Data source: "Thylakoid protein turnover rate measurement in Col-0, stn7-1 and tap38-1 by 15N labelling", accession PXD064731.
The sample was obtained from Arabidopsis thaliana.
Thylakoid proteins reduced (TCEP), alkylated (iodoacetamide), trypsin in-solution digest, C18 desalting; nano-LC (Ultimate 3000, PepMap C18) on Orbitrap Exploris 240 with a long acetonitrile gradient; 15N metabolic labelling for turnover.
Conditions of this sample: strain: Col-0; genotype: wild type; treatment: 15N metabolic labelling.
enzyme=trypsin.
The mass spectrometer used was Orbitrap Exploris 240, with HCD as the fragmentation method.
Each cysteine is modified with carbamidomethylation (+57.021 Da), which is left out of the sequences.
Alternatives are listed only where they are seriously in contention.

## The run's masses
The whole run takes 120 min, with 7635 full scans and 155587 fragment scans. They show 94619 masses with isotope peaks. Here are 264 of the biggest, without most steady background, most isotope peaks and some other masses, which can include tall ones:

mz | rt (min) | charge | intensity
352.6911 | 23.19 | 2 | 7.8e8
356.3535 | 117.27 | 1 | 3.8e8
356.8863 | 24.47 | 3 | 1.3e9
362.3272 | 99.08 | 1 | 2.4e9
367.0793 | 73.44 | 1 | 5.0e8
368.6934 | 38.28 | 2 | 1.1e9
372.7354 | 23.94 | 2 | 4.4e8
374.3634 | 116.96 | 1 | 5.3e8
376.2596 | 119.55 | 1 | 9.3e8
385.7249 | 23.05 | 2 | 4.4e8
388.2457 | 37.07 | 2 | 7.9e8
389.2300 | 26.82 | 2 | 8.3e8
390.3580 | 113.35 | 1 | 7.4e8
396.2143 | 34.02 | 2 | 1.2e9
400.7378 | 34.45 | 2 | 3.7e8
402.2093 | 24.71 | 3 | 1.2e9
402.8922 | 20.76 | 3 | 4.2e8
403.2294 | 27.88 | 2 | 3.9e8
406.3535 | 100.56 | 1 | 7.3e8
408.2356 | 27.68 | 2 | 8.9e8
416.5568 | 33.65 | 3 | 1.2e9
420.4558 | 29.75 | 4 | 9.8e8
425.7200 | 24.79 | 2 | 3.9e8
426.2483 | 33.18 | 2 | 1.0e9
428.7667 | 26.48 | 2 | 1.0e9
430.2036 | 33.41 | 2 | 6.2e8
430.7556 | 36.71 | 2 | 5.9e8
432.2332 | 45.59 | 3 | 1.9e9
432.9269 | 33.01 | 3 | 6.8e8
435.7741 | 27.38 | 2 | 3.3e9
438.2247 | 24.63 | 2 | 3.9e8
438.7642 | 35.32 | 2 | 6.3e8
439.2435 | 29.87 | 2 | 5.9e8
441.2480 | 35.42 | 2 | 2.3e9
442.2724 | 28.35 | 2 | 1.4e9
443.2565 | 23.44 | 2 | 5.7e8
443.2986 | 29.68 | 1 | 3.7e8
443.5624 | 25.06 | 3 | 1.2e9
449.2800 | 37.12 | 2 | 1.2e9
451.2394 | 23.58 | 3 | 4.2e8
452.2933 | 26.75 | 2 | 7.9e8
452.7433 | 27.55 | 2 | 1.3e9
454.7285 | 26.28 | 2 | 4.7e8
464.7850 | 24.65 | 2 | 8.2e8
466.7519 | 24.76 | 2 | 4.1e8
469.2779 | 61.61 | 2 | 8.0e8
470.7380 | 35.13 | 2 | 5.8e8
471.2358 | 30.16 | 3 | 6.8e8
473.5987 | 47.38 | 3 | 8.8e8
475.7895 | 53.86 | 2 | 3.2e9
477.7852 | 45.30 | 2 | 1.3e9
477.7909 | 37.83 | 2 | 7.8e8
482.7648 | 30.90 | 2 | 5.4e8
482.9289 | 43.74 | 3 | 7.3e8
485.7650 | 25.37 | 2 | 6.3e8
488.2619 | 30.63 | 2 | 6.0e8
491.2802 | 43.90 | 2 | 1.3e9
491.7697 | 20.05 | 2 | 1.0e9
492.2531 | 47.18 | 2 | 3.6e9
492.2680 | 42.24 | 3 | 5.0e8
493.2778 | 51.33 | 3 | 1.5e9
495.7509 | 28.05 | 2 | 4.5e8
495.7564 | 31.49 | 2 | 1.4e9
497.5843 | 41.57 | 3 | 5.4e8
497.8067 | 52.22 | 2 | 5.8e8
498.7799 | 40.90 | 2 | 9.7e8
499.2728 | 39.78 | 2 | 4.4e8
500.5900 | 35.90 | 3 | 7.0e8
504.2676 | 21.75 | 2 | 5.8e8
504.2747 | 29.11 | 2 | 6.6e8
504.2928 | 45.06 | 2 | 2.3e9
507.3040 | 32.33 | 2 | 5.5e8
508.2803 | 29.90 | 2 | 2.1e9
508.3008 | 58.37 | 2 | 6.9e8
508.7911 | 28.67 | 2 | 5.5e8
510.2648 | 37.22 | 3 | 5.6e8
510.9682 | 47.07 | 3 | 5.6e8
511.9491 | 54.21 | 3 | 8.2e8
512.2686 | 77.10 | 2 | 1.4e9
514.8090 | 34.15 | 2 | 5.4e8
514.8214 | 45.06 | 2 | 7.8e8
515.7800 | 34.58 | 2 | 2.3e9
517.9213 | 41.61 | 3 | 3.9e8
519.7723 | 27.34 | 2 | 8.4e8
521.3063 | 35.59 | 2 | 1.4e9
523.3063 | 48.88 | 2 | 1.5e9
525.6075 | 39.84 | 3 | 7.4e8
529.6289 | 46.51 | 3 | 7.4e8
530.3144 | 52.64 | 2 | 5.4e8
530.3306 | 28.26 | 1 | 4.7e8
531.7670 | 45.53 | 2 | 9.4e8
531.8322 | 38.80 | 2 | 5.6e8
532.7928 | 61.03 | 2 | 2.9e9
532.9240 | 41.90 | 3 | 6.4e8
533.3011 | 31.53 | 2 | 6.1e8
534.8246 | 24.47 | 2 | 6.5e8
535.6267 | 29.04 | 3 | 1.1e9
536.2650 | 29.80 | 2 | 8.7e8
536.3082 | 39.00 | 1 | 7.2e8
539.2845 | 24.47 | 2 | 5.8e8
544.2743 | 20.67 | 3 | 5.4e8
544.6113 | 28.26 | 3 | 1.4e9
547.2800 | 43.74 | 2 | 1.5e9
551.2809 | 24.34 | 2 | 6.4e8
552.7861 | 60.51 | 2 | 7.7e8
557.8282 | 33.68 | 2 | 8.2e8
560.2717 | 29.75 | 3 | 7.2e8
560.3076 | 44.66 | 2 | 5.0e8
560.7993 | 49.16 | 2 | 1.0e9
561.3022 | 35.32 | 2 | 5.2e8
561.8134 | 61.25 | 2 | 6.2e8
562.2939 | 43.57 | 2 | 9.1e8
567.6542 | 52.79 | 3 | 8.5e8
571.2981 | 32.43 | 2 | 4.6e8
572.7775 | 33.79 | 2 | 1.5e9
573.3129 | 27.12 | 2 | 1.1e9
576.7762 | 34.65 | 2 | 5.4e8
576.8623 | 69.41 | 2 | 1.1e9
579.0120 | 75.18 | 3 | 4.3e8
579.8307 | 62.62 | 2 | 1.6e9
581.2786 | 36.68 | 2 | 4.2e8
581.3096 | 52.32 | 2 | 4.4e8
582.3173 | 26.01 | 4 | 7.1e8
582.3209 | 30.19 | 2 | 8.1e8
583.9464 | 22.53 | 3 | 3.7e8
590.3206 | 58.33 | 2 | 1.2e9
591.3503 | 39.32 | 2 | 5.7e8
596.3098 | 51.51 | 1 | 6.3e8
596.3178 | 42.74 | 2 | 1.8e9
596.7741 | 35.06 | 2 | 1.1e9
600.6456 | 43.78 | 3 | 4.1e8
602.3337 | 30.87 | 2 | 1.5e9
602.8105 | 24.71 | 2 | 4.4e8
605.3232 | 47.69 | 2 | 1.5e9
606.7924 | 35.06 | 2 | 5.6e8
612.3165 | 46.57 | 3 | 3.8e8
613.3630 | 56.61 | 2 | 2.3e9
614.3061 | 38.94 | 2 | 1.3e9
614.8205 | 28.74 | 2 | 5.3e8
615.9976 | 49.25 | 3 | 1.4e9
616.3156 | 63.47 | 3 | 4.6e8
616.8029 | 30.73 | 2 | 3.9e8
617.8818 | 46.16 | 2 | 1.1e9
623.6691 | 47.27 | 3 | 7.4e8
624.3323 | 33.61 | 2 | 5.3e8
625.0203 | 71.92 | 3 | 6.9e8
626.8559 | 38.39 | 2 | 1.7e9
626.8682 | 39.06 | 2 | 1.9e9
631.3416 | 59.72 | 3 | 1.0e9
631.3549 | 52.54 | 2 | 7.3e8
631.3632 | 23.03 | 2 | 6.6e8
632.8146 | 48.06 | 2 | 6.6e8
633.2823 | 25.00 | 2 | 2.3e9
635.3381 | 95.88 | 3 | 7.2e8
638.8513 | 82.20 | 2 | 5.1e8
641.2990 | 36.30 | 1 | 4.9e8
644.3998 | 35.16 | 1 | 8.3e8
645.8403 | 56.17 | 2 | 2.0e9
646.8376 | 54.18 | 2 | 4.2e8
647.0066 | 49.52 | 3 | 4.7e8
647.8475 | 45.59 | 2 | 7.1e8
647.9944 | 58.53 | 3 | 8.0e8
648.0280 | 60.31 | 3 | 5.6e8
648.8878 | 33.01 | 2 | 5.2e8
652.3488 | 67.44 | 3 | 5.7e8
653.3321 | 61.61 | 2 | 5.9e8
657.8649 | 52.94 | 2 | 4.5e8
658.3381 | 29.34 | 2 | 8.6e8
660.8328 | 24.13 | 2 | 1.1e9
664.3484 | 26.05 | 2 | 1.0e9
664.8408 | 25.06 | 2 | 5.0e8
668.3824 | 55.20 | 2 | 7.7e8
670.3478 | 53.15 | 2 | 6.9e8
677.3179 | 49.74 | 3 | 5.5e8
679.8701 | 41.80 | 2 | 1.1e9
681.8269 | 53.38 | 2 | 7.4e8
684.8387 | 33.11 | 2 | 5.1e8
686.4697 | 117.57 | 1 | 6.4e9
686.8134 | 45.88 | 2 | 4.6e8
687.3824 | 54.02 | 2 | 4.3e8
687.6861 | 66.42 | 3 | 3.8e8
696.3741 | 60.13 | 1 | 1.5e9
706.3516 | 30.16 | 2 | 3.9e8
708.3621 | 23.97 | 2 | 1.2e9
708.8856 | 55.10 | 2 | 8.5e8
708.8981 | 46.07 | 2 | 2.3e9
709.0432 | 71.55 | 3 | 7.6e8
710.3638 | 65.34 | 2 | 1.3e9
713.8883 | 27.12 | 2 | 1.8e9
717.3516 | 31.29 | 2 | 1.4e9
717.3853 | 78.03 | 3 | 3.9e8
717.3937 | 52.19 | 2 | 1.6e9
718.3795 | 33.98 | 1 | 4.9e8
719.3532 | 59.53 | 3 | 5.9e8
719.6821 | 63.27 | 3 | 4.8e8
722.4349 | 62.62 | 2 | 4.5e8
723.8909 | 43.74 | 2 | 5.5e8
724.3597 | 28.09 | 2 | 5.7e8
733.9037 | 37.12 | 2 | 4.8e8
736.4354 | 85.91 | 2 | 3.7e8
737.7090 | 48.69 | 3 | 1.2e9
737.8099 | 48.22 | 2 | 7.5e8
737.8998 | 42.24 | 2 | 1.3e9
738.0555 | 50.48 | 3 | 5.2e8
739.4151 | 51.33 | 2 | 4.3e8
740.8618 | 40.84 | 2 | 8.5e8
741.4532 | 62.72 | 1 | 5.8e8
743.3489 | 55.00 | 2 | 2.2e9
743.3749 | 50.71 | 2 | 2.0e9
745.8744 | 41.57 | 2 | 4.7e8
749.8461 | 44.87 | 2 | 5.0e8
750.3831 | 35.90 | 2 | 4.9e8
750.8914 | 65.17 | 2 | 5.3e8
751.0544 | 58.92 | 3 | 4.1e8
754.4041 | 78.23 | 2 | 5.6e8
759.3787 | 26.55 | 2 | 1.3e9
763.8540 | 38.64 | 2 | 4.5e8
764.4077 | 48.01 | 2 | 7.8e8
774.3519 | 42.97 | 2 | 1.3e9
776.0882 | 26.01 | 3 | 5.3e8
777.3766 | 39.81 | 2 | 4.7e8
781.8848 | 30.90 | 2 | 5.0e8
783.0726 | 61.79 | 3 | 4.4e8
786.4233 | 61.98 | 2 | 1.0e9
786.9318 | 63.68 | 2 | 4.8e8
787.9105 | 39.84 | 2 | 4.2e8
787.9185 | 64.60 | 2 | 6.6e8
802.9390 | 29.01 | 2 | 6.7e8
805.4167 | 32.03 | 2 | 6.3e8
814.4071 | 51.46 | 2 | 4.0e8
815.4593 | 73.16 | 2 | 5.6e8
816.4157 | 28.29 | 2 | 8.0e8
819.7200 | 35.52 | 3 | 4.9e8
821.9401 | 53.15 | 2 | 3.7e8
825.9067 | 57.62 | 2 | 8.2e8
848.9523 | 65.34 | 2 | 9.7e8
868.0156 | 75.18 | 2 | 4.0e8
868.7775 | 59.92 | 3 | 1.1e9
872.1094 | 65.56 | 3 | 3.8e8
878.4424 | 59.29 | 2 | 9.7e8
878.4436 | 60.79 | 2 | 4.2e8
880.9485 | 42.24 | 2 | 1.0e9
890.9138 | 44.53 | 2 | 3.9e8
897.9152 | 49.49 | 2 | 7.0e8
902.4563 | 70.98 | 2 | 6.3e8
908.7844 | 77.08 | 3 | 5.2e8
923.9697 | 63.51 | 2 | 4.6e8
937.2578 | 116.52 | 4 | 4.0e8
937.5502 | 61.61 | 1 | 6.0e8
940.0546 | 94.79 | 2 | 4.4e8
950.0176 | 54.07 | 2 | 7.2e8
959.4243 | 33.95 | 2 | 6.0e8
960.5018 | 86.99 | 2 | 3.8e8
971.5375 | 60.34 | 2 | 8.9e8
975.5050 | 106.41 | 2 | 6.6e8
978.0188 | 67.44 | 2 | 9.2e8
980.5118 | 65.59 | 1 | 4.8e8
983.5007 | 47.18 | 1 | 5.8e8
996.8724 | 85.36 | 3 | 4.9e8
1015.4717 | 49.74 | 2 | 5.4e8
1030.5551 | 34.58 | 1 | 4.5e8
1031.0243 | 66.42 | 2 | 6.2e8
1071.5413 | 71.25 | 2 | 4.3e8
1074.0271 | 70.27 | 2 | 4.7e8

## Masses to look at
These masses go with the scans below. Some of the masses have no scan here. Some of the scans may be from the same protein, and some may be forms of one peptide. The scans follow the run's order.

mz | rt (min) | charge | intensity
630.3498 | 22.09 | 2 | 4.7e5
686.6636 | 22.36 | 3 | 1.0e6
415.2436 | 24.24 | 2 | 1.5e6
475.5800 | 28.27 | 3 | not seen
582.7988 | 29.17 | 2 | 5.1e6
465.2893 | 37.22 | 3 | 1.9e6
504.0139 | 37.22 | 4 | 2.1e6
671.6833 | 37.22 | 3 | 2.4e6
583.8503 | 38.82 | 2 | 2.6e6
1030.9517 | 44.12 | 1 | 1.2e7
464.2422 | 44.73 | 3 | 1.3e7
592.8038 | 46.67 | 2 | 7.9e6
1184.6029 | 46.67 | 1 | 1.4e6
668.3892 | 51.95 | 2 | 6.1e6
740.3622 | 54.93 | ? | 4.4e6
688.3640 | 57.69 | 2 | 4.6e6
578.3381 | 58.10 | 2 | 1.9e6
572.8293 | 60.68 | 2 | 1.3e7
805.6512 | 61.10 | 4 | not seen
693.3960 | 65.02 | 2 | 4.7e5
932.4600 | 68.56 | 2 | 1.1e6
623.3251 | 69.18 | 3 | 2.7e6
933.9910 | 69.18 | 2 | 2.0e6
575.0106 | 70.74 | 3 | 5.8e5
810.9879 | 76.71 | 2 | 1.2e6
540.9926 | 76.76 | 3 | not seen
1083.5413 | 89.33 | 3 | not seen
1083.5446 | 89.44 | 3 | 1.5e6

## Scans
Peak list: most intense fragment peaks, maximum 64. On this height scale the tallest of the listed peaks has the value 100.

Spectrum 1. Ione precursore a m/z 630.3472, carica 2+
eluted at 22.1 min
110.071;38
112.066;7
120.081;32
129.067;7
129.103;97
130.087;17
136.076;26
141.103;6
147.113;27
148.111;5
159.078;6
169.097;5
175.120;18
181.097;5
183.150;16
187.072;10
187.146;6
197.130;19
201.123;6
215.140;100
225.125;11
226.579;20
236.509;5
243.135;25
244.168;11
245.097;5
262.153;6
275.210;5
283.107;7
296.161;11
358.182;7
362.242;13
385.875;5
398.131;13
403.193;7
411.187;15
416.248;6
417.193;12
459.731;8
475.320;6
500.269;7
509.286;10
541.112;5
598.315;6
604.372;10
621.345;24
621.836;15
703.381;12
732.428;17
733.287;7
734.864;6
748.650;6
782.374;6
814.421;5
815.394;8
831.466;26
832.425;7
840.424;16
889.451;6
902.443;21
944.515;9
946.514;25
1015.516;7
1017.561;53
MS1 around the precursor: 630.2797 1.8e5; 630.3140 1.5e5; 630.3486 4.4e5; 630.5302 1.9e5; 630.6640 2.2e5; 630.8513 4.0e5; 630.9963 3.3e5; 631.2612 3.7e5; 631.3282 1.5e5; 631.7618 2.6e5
Proposed sequence: EIADVQEISKK
Estimated confidence: 99%
Labelled peaks: 129.103 (y1-H2O), 130.087 (y1-NH3), 147.113 (y1), 159.078 (internal AD-CO), 187.072 (internal AD), 201.123 (internal IS), 215.140 (a2), 225.125 (b2-H2O), 243.135 (b2), 275.210 (y2), 296.161 (b3-H2O), 362.242 (y3), 411.187 (b4-H2O), 416.248 (y7++), 475.320 (y4), 500.269 (y9-H2O++), 509.286 (y9++), 604.372 (y5), 621.345 (parent-H2O++), 621.836 (parent-NH3++), 732.428 (y6), 946.514 (y8), 1017.561 (y9)

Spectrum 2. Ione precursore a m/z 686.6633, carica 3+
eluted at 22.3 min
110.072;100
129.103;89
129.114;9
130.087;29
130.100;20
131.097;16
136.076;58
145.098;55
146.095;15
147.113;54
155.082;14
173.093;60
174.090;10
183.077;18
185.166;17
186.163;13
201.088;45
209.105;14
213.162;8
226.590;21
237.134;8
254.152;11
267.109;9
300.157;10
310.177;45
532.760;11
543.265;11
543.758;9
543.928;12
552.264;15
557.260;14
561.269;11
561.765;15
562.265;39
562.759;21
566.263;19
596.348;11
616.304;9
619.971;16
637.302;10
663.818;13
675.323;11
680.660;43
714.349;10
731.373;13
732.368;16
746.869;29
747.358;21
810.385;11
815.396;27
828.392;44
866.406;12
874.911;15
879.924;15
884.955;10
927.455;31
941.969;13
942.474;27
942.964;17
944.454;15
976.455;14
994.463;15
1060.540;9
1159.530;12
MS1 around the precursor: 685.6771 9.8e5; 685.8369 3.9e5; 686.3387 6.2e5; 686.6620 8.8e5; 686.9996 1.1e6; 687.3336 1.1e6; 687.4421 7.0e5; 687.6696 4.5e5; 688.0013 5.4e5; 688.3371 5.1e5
Proposed sequence: EAVEHAQATGHVNFQEYK
Estimated confidence: 99%
Labelled peaks: 110.072 (imm. H), 129.103 (y1-H2O), 130.087 (y1-NH3), 136.076 (imm. Y), 147.113 (y1), 173.093 (a2), 183.077 (b2-H2O), 201.088 (b2), 209.105 (internal HA), 237.134 (internal HV), 267.109 (internal EH), 300.157 (b3), 310.177 (y2), 532.760 (y8++), 552.264 (y9-H2O++), 557.260 (b11-H2O++), 561.269 (y9++), 566.263 (b5), 619.971 (y16+++), 637.302 (b6), 663.818 (b13-H2O++), 680.660 (parent-H2O+++), 714.349 (y5), 746.869 (y13++), 810.385 (b15++), 815.396 (y14++), 828.392 (y6), 874.911 (b16++), 879.924 (y15++), 927.455 (y7), 976.455 (b10-H2O), 994.463 (b10)

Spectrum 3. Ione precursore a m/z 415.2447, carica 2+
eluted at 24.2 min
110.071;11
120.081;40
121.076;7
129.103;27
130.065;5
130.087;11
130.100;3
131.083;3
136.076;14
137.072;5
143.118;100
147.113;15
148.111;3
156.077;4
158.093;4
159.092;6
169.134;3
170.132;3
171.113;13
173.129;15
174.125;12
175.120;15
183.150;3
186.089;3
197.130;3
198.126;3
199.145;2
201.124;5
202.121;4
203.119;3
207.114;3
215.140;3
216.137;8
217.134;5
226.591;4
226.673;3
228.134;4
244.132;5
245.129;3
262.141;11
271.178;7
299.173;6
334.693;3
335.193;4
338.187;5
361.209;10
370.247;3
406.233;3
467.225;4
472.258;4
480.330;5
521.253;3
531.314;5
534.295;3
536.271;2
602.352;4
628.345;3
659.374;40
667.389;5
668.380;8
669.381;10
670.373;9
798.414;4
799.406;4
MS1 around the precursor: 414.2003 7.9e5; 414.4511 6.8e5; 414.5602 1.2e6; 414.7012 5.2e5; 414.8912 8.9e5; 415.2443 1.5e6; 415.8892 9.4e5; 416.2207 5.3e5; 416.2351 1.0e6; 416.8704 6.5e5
Proposed sequence: GIGAGIVDK
Estimated confidence: 99%
Labelled peaks: 129.103 (y1-H2O), 130.087 (y1-NH3), 143.118 (a2), 147.113 (y1), 171.113 (b2), 186.089 (internal GAG), 228.134 (b3), 244.132 (y2-H2O), 262.141 (y2), 271.178 (a4), 299.173 (b4), 338.187 (b5-H2O), 361.209 (y3), 531.314 (y5), 602.352 (y6), 659.374 (y7)

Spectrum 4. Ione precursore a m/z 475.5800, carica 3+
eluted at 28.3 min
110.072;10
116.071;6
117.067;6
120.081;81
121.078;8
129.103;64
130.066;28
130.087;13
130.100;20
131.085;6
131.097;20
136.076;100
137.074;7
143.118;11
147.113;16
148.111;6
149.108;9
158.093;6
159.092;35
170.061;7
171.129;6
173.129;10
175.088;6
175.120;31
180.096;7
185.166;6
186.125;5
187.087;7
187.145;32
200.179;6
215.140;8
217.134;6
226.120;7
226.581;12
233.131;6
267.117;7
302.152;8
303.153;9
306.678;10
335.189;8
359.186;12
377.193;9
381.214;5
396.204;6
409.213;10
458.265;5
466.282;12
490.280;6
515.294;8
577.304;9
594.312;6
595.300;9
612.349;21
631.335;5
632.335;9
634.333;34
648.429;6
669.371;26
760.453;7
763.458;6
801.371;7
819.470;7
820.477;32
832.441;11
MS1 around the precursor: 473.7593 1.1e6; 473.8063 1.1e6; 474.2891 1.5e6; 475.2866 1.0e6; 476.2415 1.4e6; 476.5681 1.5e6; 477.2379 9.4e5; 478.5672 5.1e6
Proposed sequence: TIKDEGFGSLW[Oxidation]R
Estimated confidence: 90%
Labelled peaks: 120.081 (imm. F), 158.093 (y1-NH3), 159.092 (imm. W), 175.120 (y1), 187.145 (a2), 215.140 (b2), 359.186 (y2-H2O), 377.193 (y2), 396.204 (b7++), 458.265 (b4), 490.280 (y3), 577.304 (y4), 634.333 (y5)

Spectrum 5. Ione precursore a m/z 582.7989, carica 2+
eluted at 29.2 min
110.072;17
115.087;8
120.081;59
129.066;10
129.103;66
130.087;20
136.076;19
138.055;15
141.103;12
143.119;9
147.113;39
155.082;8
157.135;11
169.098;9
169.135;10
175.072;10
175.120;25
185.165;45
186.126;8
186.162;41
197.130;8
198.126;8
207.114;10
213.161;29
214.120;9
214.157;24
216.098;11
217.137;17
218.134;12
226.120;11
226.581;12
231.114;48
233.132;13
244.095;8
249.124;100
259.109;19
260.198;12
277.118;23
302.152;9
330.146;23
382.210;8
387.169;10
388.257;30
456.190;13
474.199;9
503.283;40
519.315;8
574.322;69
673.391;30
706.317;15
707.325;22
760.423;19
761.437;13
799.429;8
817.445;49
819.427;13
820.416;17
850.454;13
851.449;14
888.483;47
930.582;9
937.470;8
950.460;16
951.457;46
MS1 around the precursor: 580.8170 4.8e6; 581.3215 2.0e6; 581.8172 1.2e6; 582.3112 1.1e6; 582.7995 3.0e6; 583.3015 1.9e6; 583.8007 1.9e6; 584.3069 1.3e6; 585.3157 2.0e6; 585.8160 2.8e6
Proposed sequence: EFAGSVAN[Deamidated]GALK
Estimated confidence: 99%
Labelled peaks: 120.081 (imm. F), 129.066 (internal AG), 129.103 (y1-H2O), 130.087 (y1-NH3), 147.113 (y1), 216.098 (internal AGS), 244.095 (internal AN[Deamidated]G), 249.124 (a2), 259.109 (b2-H2O), 260.198 (y2), 277.118 (b2), 330.146 (b3-H2O), 387.169 (b4-H2O), 388.257 (y4), 474.199 (b5-H2O), 503.283 (y5), 574.322 (y6), 673.391 (y7), 760.423 (y8), 799.429 (y9-H2O), 817.445 (y9), 888.483 (y10)

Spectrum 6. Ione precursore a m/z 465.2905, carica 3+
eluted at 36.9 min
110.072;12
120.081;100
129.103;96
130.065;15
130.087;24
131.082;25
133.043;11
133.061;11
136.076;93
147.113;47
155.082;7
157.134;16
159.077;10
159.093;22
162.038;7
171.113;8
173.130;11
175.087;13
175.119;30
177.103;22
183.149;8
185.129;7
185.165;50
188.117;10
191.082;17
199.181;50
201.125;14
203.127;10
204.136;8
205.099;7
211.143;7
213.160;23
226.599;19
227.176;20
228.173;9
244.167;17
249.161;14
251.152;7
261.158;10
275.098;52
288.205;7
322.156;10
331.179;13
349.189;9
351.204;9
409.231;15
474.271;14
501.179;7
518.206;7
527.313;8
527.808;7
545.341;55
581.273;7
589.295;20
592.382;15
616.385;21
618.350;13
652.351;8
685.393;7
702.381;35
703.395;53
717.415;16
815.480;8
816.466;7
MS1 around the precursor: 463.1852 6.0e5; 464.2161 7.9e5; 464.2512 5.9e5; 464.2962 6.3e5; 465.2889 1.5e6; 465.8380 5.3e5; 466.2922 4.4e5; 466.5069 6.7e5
Proposed sequence: VKIPPGVSAGSILR
Estimated confidence: 90%
Labelled peaks: 175.119 (y1), 211.143 (b2-NH3), 228.173 (b2), 288.205 (y2), 527.313 (y11++), 545.341 (y5), 592.382 (b6), 616.385 (y6), 685.393 (y7-H2O)

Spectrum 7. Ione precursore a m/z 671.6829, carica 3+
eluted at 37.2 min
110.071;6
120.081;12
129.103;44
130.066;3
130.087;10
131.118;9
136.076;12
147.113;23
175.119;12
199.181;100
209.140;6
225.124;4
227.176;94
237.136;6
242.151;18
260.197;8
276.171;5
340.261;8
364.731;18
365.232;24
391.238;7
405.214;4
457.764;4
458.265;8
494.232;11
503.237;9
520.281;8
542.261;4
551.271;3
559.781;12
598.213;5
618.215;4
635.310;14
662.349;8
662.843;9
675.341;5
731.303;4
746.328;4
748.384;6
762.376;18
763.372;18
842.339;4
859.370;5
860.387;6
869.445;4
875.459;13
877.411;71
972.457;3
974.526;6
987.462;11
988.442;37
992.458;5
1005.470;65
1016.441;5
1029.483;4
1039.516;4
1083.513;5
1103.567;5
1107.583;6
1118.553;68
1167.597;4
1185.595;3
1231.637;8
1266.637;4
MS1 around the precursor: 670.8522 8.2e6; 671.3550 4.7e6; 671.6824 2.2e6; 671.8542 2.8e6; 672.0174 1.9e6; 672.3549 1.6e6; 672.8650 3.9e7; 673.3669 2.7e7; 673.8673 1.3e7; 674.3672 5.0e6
Proposed sequence: FKEISAAYEVLSDEQKR
Estimated confidence: 90%
Labelled peaks: 120.081 (imm. F), 136.076 (imm. Y), 175.119 (y1), 276.171 (b2), 405.214 (b3), 675.341 (y5), 748.384 (y13++), 762.376 (y6), 869.445 (y15++), 875.459 (y7), 974.526 (y8), 1039.516 (b9), 1103.567 (y9), 1266.637 (y10)

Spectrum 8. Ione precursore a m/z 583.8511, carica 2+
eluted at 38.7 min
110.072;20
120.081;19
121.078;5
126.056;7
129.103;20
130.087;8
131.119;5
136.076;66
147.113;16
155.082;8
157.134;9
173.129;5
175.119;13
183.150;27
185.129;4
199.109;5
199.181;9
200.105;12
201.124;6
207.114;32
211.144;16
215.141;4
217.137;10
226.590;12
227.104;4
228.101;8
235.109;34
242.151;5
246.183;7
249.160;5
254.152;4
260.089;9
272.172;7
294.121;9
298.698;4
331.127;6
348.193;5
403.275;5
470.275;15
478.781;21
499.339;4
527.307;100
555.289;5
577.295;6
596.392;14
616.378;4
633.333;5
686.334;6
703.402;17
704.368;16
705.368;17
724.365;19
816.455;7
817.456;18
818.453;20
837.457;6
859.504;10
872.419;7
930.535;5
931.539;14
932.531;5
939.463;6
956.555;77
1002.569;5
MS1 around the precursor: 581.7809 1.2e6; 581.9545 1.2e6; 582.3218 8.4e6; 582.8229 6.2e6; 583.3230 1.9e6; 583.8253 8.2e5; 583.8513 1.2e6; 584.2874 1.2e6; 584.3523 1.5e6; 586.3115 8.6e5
Compared with scan 6, the neutral mass is about 227.16 Da lighter. Recurring here: scan 6's y1, y6 and y11++.
Proposed sequence: IPPGVSAGSILR
Estimated confidence: 99%
Labelled peaks: 175.119 (y1), 183.150 (a2), 211.144 (b2), 254.152 (internal PGV), 478.781 (y10++), 527.307 (y11++), 616.378 (y6), 859.504 (y9), 956.555 (y10)
Another precursor seems to contribute: SGDAIFSSIDR (2+, m/z 584.29): 260.089 (b3), 331.127 (b4), 577.295 (y5), 724.365 (y6)

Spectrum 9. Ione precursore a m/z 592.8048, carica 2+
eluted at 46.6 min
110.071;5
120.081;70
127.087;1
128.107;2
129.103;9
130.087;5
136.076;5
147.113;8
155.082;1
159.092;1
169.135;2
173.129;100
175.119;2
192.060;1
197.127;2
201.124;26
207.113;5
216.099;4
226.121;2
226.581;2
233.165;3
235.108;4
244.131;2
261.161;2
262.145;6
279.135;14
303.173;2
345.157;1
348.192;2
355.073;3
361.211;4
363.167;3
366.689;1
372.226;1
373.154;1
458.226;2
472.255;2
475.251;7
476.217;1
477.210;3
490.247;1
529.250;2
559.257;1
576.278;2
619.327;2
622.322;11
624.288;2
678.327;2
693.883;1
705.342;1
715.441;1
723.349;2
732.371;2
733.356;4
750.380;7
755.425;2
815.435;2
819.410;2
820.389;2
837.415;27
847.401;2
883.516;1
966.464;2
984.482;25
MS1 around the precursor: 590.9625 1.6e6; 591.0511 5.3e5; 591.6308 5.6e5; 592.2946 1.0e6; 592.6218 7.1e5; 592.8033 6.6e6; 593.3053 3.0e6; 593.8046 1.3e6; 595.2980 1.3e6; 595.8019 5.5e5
Proposed sequence: SLFSQFNVDK
Estimated confidence: 99%
Labelled peaks: 120.081 (imm. F), 129.103 (y1-H2O), 130.087 (y1-NH3), 147.113 (y1), 173.129 (a2), 201.124 (b2), 207.113 (internal FS-CO), 216.099 (internal SQ), 233.165 (internal LF-CO), 235.108 (internal FS), 244.131 (y2-H2O), 261.161 (internal LF), 345.157 (internal FSQ-H2O), 348.192 (b3), 361.211 (y3), 363.167 (internal FSQ), 366.689 (y6-H2O++), 458.226 (y4-NH3), 475.251 (y4), 476.217 (internal FNVD), 477.210 (internal SQFN), 622.322 (y5), 732.371 (y6-H2O), 733.356 (y6-NH3), 750.380 (y6), 819.410 (y7-H2O), 820.389 (y7-NH3), 837.415 (y7), 966.464 (y8-H2O), 984.482 (y8)

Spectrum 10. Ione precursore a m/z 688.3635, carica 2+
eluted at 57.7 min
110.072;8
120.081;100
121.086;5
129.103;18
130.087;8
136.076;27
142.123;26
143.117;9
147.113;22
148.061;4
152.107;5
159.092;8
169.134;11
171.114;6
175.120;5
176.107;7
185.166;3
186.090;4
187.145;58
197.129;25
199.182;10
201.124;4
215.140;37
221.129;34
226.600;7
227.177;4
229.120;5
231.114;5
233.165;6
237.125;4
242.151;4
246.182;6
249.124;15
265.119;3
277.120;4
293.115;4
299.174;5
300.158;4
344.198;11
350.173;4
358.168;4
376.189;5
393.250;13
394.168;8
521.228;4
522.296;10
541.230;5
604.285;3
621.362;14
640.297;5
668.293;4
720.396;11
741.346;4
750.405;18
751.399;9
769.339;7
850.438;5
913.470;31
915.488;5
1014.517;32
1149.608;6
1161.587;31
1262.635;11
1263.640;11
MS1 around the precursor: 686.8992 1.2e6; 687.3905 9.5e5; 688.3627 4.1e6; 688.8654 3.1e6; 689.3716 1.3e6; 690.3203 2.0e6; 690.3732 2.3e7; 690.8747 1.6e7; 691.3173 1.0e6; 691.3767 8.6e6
Proposed sequence: ITFTYEVEFVK
Estimated confidence: 99%
Labelled peaks: 120.081 (imm. F), 129.103 (y1-H2O), 130.087 (y1-NH3), 136.076 (imm. Y), 147.113 (y1), 187.145 (a2), 197.129 (b2-H2O), 201.124 (internal EV-CO), 215.140 (b2), 221.129 (internal TF-CO), 229.120 (internal EV), 231.114 (internal TF-H2O), 237.125 (internal TY-CO), 246.182 (y2), 249.124 (internal TF), 265.119 (internal TY), 277.120 (internal EF), 293.115 (internal YE), 344.198 (b3-H2O), 350.173 (internal TFT), 376.189 (internal VEF), 393.250 (y3), 521.228 (internal YEVE), 522.296 (y4), 541.230 (internal FTYE), 621.362 (y5), 750.405 (y6), 913.470 (y7), 1014.517 (y8), 1161.587 (y9), 1262.635 (y10), 1263.640 (y10 isotope)

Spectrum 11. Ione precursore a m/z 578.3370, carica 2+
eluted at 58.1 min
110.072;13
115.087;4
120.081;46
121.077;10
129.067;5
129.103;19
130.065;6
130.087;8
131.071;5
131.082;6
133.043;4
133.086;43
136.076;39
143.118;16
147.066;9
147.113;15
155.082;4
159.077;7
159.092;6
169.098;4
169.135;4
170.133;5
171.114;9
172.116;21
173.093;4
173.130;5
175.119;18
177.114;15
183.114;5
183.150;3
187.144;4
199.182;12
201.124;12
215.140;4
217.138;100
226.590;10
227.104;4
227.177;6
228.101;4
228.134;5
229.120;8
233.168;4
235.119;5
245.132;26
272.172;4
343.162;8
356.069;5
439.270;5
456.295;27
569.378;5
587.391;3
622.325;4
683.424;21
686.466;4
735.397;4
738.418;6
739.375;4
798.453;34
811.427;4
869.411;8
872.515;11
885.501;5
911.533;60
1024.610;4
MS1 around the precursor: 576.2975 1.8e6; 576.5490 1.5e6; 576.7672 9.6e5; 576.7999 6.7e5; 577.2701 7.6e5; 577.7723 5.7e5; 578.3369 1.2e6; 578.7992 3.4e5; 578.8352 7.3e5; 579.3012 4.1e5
Proposed sequence: MILDNLPALR
Estimated confidence: 99%
Labelled peaks: 175.119 (y1), 217.138 (a2), 245.132 (b2), 343.162 (internal LDN), 439.270 (y4-NH3), 456.295 (y4), 569.378 (y5), 683.424 (y6), 798.453 (y7), 911.533 (y8), 1024.610 (y9)

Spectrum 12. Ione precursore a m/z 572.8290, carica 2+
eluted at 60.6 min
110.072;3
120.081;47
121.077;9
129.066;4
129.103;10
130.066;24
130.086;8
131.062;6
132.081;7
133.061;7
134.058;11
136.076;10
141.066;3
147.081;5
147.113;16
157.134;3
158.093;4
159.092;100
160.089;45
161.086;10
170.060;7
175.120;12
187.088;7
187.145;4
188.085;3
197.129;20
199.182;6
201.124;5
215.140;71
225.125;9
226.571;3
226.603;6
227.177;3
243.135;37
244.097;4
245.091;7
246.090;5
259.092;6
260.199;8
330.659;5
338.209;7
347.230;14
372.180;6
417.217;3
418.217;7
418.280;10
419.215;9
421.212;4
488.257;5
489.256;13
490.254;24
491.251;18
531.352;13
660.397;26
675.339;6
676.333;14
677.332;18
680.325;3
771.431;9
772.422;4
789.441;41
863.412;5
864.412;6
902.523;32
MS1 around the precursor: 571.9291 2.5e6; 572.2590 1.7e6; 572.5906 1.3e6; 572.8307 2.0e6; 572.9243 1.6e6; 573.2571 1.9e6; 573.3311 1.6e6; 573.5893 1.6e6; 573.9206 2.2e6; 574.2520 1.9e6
Proposed sequence: ELLEELASLK
Estimated confidence: 99%
Labelled peaks: 129.103 (y1-H2O), 130.086 (y1-NH3), 147.113 (y1), 215.140 (a2), 225.125 (b2-H2O), 243.135 (b2), 260.199 (y2), 338.209 (b3-H2O), 347.230 (y3), 372.180 (internal LEE), 531.352 (y5), 660.397 (y6), 771.431 (y7-H2O), 789.441 (y7), 902.523 (y8)

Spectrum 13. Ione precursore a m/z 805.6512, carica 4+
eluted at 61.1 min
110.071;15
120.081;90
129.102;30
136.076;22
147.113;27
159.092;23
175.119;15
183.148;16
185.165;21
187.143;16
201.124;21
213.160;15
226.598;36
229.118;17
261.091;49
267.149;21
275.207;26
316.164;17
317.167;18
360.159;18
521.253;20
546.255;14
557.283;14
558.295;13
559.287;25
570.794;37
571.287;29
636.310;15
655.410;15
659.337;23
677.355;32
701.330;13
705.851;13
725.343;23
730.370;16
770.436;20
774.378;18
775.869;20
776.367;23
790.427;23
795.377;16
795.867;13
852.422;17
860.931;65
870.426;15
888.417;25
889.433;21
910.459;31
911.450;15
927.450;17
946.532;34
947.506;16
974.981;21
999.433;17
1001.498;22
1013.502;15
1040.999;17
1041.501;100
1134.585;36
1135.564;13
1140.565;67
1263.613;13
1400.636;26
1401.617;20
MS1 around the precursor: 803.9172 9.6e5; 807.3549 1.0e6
Proposed sequence: VLVHEYEGNVMEVIGTGEEGMGVISEADKK
Estimated confidence: 99%
Labelled peaks: 110.071 (imm. H), 129.102 (y1-H2O), 136.076 (imm. Y), 147.113 (y1), 185.165 (a2), 201.124 (internal IS), 213.160 (b2), 229.118 (internal EV), 261.091 (internal ME), 275.207 (y2), 360.159 (internal VME), 521.253 (b9++), 559.287 (y11-NH3++), 570.794 (b10++), 636.310 (b11++), 659.337 (y6-H2O), 677.355 (y6), 725.343 (y14++), 775.869 (y15++), 776.367 (y15++ isotope), 790.427 (y7), 795.377 (y16-H2O++), 795.867 (y16-NH3++), 852.422 (b7-H2O), 860.931 (y17++), 870.426 (b7), 910.459 (y18++), 927.450 (b8), 946.532 (y9), 974.981 (y19++), 1013.502 (a9), 1041.501 (b9), 1134.585 (y11), 1140.565 (b10), 1263.613 (y12), 1400.636 (b12)

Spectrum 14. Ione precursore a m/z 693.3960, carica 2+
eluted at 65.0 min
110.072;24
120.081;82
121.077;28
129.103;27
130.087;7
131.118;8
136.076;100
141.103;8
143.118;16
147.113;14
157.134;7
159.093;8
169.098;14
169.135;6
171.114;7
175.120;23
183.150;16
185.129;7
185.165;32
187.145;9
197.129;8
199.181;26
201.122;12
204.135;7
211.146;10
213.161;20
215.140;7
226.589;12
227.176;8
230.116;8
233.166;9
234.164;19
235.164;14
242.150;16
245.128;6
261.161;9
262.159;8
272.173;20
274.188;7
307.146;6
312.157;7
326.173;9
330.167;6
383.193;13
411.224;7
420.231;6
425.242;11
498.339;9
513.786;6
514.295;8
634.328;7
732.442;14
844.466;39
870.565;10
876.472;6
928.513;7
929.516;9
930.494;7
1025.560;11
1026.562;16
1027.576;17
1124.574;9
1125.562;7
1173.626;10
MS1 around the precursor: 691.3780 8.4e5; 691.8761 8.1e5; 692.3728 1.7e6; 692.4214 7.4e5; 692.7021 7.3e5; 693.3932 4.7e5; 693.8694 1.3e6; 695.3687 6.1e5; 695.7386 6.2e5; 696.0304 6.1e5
Proposed sequence: VLDTLPIDVLCK
Estimated confidence: 99%
Labelled peaks: 129.103 (y1-H2O), 130.087 (y1-NH3), 147.113 (y1), 185.165 (a2), 213.161 (b2), 307.146 (y2), 411.224 (b4-H2O), 420.231 (y3), 634.328 (y5), 844.466 (y7), 1173.626 (y10)

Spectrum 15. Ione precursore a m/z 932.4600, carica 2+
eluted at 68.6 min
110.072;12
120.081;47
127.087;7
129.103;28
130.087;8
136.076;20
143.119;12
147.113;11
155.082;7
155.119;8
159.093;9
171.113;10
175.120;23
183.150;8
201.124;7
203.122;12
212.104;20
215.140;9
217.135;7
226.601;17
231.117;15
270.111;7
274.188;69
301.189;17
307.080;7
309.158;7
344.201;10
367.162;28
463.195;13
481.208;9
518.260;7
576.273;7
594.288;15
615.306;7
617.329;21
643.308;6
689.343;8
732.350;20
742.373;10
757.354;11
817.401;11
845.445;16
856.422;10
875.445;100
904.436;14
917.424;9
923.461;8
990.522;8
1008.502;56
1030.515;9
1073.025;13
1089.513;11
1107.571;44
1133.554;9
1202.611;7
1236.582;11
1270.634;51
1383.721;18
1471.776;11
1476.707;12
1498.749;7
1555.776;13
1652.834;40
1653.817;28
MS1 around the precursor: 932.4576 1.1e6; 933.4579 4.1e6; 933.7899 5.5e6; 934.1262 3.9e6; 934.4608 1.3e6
Proposed sequence: GGPPGDLYVYLDVEDVR
Estimated confidence: 99%
Labelled peaks: 127.087 (internal GP-CO), 136.076 (imm. Y), 155.082 (internal GP), 175.120 (y1), 212.104 (b3), 270.111 (internal PGD), 274.188 (y2), 309.158 (b4), 367.162 (internal PPGD), 463.195 (b6-H2O), 481.208 (b6), 518.260 (y4), 576.273 (b7-H2O), 594.288 (b7), 617.329 (y5), 643.308 (internal PPGDLY), 732.350 (y6), 757.354 (b8), 845.445 (y7), 856.422 (b9), 875.445 (y15++), 923.461 (parent-H2O++), 1008.502 (y8), 1107.571 (y9), 1270.634 (y10), 1383.721 (y11), 1498.749 (y12), 1555.776 (y13), 1652.834 (y14)
Another precursor seems to contribute: SGPFGQIFRPDNFVFGQSGAGNNWAK (3+, m/z 933.46): 147.113 (y1), 689.343 (y6), 817.401 (y8), 904.436 (y9), 990.522 (b9), 1089.513 (y11), 1236.582 (y12)

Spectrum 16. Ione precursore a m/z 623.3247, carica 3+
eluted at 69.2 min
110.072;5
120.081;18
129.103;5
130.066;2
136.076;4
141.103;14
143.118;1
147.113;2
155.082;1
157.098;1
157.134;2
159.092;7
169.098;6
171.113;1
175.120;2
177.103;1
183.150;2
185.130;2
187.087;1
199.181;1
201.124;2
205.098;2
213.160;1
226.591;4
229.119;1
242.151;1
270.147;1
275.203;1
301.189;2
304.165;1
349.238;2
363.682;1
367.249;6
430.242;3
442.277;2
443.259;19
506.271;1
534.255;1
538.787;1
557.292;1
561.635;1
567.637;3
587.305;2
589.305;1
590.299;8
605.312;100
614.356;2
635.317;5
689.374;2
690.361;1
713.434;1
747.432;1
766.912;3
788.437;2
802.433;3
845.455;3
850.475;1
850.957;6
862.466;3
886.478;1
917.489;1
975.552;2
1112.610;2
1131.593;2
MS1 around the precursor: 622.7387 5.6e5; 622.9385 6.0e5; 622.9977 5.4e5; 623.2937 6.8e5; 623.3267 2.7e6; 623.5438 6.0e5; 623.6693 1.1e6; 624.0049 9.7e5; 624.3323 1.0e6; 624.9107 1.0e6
Proposed sequence: ALGYEIVGFEVVPCSVK at M+1
Estimated confidence: 90%
Labelled peaks: 120.081 (imm. F), 129.103 (y1-H2O), 136.076 (imm. Y), 147.113 (y1), 157.134 (a2), 185.130 (b2), 242.151 (b3), 534.255 (b5), 590.299 (y5), 689.374 (y6), 788.437 (y7), 917.489 (y8)

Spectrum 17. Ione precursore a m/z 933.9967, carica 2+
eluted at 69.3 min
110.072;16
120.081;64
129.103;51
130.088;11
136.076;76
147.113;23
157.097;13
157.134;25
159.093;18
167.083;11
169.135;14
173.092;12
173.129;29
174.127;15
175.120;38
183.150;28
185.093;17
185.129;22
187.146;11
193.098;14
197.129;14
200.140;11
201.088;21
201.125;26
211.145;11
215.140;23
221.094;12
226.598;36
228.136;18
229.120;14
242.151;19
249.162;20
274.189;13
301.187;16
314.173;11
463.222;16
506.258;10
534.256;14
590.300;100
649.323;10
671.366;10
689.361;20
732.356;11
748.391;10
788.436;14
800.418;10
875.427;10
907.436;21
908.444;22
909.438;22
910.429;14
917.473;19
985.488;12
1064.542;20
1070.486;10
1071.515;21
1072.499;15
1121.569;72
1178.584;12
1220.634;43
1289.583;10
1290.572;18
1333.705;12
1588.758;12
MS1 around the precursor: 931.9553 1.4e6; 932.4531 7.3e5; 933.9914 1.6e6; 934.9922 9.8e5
Proposed sequence: ALGYEIVGFEVVPCSVK
Estimated confidence: 99%
Labelled peaks: 120.081 (imm. F), 129.103 (y1-H2O), 130.088 (y1-NH3), 136.076 (imm. Y), 147.113 (y1), 157.097 (internal VG), 157.134 (a2), 169.135 (internal VP-CO), 185.129 (b2), 193.098 (internal GY-CO), 197.129 (internal VP), 201.125 (internal EV-CO), 221.094 (internal GY), 229.120 (internal EV), 242.151 (b3), 463.222 (internal LGYE), 506.258 (a5), 534.256 (b5), 590.300 (y5), 671.366 (y6-H2O), 689.361 (y6), 788.436 (y7), 917.473 (y8), 1064.542 (y9), 1121.569 (y10), 1220.634 (y11), 1333.705 (y12)

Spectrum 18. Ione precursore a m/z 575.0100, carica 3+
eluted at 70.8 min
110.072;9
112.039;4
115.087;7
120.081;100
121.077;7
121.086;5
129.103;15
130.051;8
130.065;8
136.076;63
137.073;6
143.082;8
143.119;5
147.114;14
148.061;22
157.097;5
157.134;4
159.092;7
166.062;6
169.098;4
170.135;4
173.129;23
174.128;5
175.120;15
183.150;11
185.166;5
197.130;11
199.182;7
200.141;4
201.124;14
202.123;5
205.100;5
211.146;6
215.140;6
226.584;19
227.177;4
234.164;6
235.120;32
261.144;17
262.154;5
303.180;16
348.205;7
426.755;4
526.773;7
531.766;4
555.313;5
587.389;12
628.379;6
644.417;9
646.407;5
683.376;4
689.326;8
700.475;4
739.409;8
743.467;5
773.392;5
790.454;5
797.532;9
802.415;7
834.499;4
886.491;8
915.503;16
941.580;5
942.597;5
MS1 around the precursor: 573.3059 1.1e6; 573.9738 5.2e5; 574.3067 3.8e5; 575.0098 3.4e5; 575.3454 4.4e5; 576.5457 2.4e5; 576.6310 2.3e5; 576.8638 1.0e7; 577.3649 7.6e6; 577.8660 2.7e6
Proposed sequence: AAVEALQVGSPLSIVIR
Estimated confidence: 90%
Labelled peaks: 115.087 (a2), 143.082 (b2), 175.120 (y1), 555.313 (b6), 587.389 (y5), 683.376 (b7), 700.475 (y6), 797.532 (y7), 941.580 (y9)

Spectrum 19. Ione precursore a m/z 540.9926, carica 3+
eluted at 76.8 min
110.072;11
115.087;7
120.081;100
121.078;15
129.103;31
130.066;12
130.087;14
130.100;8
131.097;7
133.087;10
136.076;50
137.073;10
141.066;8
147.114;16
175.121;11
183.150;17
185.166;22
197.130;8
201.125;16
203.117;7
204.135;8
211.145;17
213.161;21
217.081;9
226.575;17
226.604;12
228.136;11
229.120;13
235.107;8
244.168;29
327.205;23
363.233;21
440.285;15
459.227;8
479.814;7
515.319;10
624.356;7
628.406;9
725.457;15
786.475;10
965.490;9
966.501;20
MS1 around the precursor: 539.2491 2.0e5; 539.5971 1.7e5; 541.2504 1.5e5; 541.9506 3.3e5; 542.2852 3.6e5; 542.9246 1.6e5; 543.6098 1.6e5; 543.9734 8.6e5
Proposed sequence: LVNLVEIDPLASIPK
Estimated confidence: 99%
Labelled peaks: 129.103 (y1-H2O), 130.087 (y1-NH3), 147.114 (y1), 185.166 (a2), 213.161 (b2), 244.168 (y2), 327.205 (b3), 363.233 (y7++), 440.285 (b4), 515.319 (y5), 628.406 (y6), 725.457 (y7)

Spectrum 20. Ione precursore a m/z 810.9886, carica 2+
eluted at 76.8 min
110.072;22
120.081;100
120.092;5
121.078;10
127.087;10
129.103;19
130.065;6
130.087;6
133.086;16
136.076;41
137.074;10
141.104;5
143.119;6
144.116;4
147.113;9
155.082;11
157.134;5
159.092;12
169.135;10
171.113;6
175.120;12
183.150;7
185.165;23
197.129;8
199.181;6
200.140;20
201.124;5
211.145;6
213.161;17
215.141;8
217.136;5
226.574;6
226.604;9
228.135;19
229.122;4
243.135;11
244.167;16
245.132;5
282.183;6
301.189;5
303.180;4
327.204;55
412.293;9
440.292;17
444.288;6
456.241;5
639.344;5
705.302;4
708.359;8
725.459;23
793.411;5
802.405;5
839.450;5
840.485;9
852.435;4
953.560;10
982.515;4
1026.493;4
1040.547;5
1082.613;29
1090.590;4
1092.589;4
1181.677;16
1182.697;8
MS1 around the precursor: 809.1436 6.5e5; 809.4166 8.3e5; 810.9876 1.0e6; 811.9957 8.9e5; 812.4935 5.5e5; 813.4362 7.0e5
The same neutral mass as scan 19, at another charge and at about the same time. Shared peaks include that scan's b2, b3, b4, y1, y2 and y7.
Proposed sequence: LVNLVEIDPLASIPK
Estimated confidence: 99%
Labelled peaks: 129.103 (y1-H2O), 130.087 (y1-NH3), 147.113 (y1), 185.165 (a2), 213.161 (b2), 244.167 (y2), 282.183 (internal PLA), 327.204 (b3), 412.293 (a4), 440.292 (b4), 444.288 (y4), 725.459 (y7), 840.485 (y8), 953.560 (y9), 1082.613 (y10), 1181.677 (y11)

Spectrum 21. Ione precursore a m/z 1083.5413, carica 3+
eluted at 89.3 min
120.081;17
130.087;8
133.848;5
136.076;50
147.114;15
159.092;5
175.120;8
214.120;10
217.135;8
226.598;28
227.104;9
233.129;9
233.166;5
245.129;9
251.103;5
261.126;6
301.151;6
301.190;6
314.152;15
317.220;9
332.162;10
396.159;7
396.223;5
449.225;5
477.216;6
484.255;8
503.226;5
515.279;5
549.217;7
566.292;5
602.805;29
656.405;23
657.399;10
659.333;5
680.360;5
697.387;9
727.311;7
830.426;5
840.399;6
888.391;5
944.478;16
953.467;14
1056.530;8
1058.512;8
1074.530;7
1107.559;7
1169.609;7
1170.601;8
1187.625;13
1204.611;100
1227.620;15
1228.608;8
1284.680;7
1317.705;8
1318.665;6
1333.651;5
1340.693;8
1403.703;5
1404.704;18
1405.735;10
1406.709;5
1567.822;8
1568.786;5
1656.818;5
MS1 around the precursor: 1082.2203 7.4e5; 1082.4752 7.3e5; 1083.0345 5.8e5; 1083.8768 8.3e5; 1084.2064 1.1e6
Proposed sequence: VNSLTSIETELPFSYYSLPYCQPLEGIK
Estimated confidence: 99%
Labelled peaks: 120.081 (imm. F), 130.087 (y1-NH3), 136.076 (imm. Y), 147.114 (y1), 214.120 (b2), 217.135 (internal PF-CO), 233.129 (internal PY-CO), 245.129 (internal PF), 251.103 (internal SY), 261.126 (internal PY), 301.151 (b3), 314.152 (internal PFS-H2O), 317.220 (y3), 332.162 (internal PFS), 396.223 (b4-H2O), 515.279 (b5), 549.217 (internal PYCQ), 602.805 (y10++), 656.405 (y6), 697.387 (b7-H2O), 944.478 (y8), 1056.530 (b10-H2O), 1074.530 (b10), 1107.559 (y9), 1169.609 (b11-H2O), 1170.601 (b11-NH3), 1187.625 (b11), 1204.611 (y10), 1284.680 (b12), 1317.705 (y11), 1404.704 (y12), 1567.822 (y13)

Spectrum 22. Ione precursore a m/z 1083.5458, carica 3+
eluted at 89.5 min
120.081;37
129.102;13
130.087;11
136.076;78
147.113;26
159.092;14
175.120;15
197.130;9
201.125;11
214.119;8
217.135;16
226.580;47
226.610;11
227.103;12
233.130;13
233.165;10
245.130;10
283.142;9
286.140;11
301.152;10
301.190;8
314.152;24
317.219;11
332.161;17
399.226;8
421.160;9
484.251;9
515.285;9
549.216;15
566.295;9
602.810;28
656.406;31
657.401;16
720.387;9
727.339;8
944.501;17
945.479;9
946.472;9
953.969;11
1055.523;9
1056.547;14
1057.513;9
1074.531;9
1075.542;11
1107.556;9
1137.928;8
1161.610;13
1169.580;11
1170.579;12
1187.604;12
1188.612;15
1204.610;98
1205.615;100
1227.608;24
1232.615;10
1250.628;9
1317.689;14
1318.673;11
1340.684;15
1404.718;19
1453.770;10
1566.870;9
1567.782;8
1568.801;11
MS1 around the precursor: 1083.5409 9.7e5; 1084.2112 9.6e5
The same precursor as scan 21 and at about the same time. Shared peaks include that scan's y1, y3, y6, y9, y10, y10++, y11 and y12.
Proposed sequence: VNSLTSIETELPFSYYSLPYCQPLEGIK
Estimated confidence: 99%
Labelled peaks: 120.081 (imm. F), 129.102 (y1-H2O), 130.087 (y1-NH3), 136.076 (imm. Y), 147.113 (y1), 201.125 (internal SL), 214.119 (b2), 217.135 (internal PF-CO), 245.130 (internal PF), 283.142 (b3-H2O), 301.152 (b3), 314.152 (internal PFS-H2O), 317.219 (y3), 332.161 (internal PFS), 515.285 (b5), 549.216 (internal PYCQ), 602.810 (y10++), 656.406 (y6), 944.501 (y8), 945.479 (b9), 1057.513 (b10-NH3), 1074.531 (b10), 1075.542 (b10 isotope), 1107.556 (y9), 1170.579 (b11-NH3), 1187.604 (b11), 1188.612 (b11 isotope), 1204.610 (y10), 1205.615 (y10 isotope), 1317.689 (y11), 1404.718 (y12), 1567.782 (y13)

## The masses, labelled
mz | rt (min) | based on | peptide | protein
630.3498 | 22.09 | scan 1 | EIADVQEISKK | At3g52300
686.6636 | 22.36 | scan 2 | EAVEHAQATGHVNFQEYK | OTU2
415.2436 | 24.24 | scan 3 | GIGAGIVDK | At3g52300
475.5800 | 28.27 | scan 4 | TIKDEGFGSLW[Oxidation]R | AAC1
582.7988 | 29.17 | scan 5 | EFAGSVAN[Deamidated]GALK | hypothetical protein (A0A7G2E8T0)
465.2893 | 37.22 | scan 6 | VKIPPGVSAGSILR | hypothetical protein (A0A7G2E8T0)
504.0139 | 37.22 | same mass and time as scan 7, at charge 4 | FKEISAAYEVLSDEQKR | hypothetical protein (A0A7G2E8T0)
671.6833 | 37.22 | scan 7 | FKEISAAYEVLSDEQKR | hypothetical protein (A0A7G2E8T0)
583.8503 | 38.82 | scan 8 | IPPGVSAGSILR | hypothetical protein (A0A7G2E8T0)
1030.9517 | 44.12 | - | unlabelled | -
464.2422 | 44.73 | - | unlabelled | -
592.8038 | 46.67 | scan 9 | SLFSQFNVDK | 2,3-bisphosphoglycerate-independent phosphoglycerate mutase (F4JAF4)
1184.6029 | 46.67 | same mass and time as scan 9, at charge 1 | SLFSQFNVDK | 2,3-bisphosphoglycerate-independent phosphoglycerate mutase (F4JAF4)
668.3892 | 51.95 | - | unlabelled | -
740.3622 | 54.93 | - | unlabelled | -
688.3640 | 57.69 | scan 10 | ITFTYEVEFVK | TMN12
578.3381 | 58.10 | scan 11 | MILDNLPALR | TMN12
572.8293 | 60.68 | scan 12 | ELLEELASLK | hypothetical protein (A0A7G2E8T0)
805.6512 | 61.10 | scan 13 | VLVHEYEGNVMEVIGTGEEGMGVISEADKK | TMN12
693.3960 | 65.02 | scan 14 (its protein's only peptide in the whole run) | VLDTLPIDVLCK | CCR4-3 (rests on one peptide)
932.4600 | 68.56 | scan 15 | GGPPGDLYVYLDVEDVR | hypothetical protein (A0A7G2E8T0)
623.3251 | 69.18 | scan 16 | ALGYEIVGFEVVPCSVK at M+1 | TMN12
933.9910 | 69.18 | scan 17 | ALGYEIVGFEVVPCSVK | TMN12
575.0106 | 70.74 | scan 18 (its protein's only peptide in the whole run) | AAVEALQVGSPLSIVIR | At1g56180/F14G9_20 (Q9ASV7) (rests on one peptide)
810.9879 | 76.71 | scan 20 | LVNLVEIDPLASIPK | U2A'
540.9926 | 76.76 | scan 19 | LVNLVEIDPLASIPK | U2A'
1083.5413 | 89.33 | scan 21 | VNSLTSIETELPFSYYSLPYCQPLEGIK | TMN12
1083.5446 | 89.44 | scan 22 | VNSLTSIETELPFSYYSLPYCQPLEGIK | TMN12

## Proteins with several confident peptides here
- Scans 1 and 3: 2 peptides of ATP synthase subunit d, mitochondrial (At3g52300, Q9FT52). These scans cover residues 70-78 and 127-137 of its 168 residues.
- Scans 5, 6, 7, 8, 12 and 15: 6 peptides of hypothetical protein (AT9943_LOCUS5972, A0A7G2E8T0). These scans cover residues 121-137, 301-314, 325-341, 427-436 and 488-499 of its 505 residues.
- Scans 10, 11, 13, 16, 17, 21 and 22: 5 peptides of Transmembrane 9 superfamily member 12 (TMN12, F4JRE0). These scans cover residues 41-68, 126-135, 171-200, 202-218 and 254-264 of its 652 residues.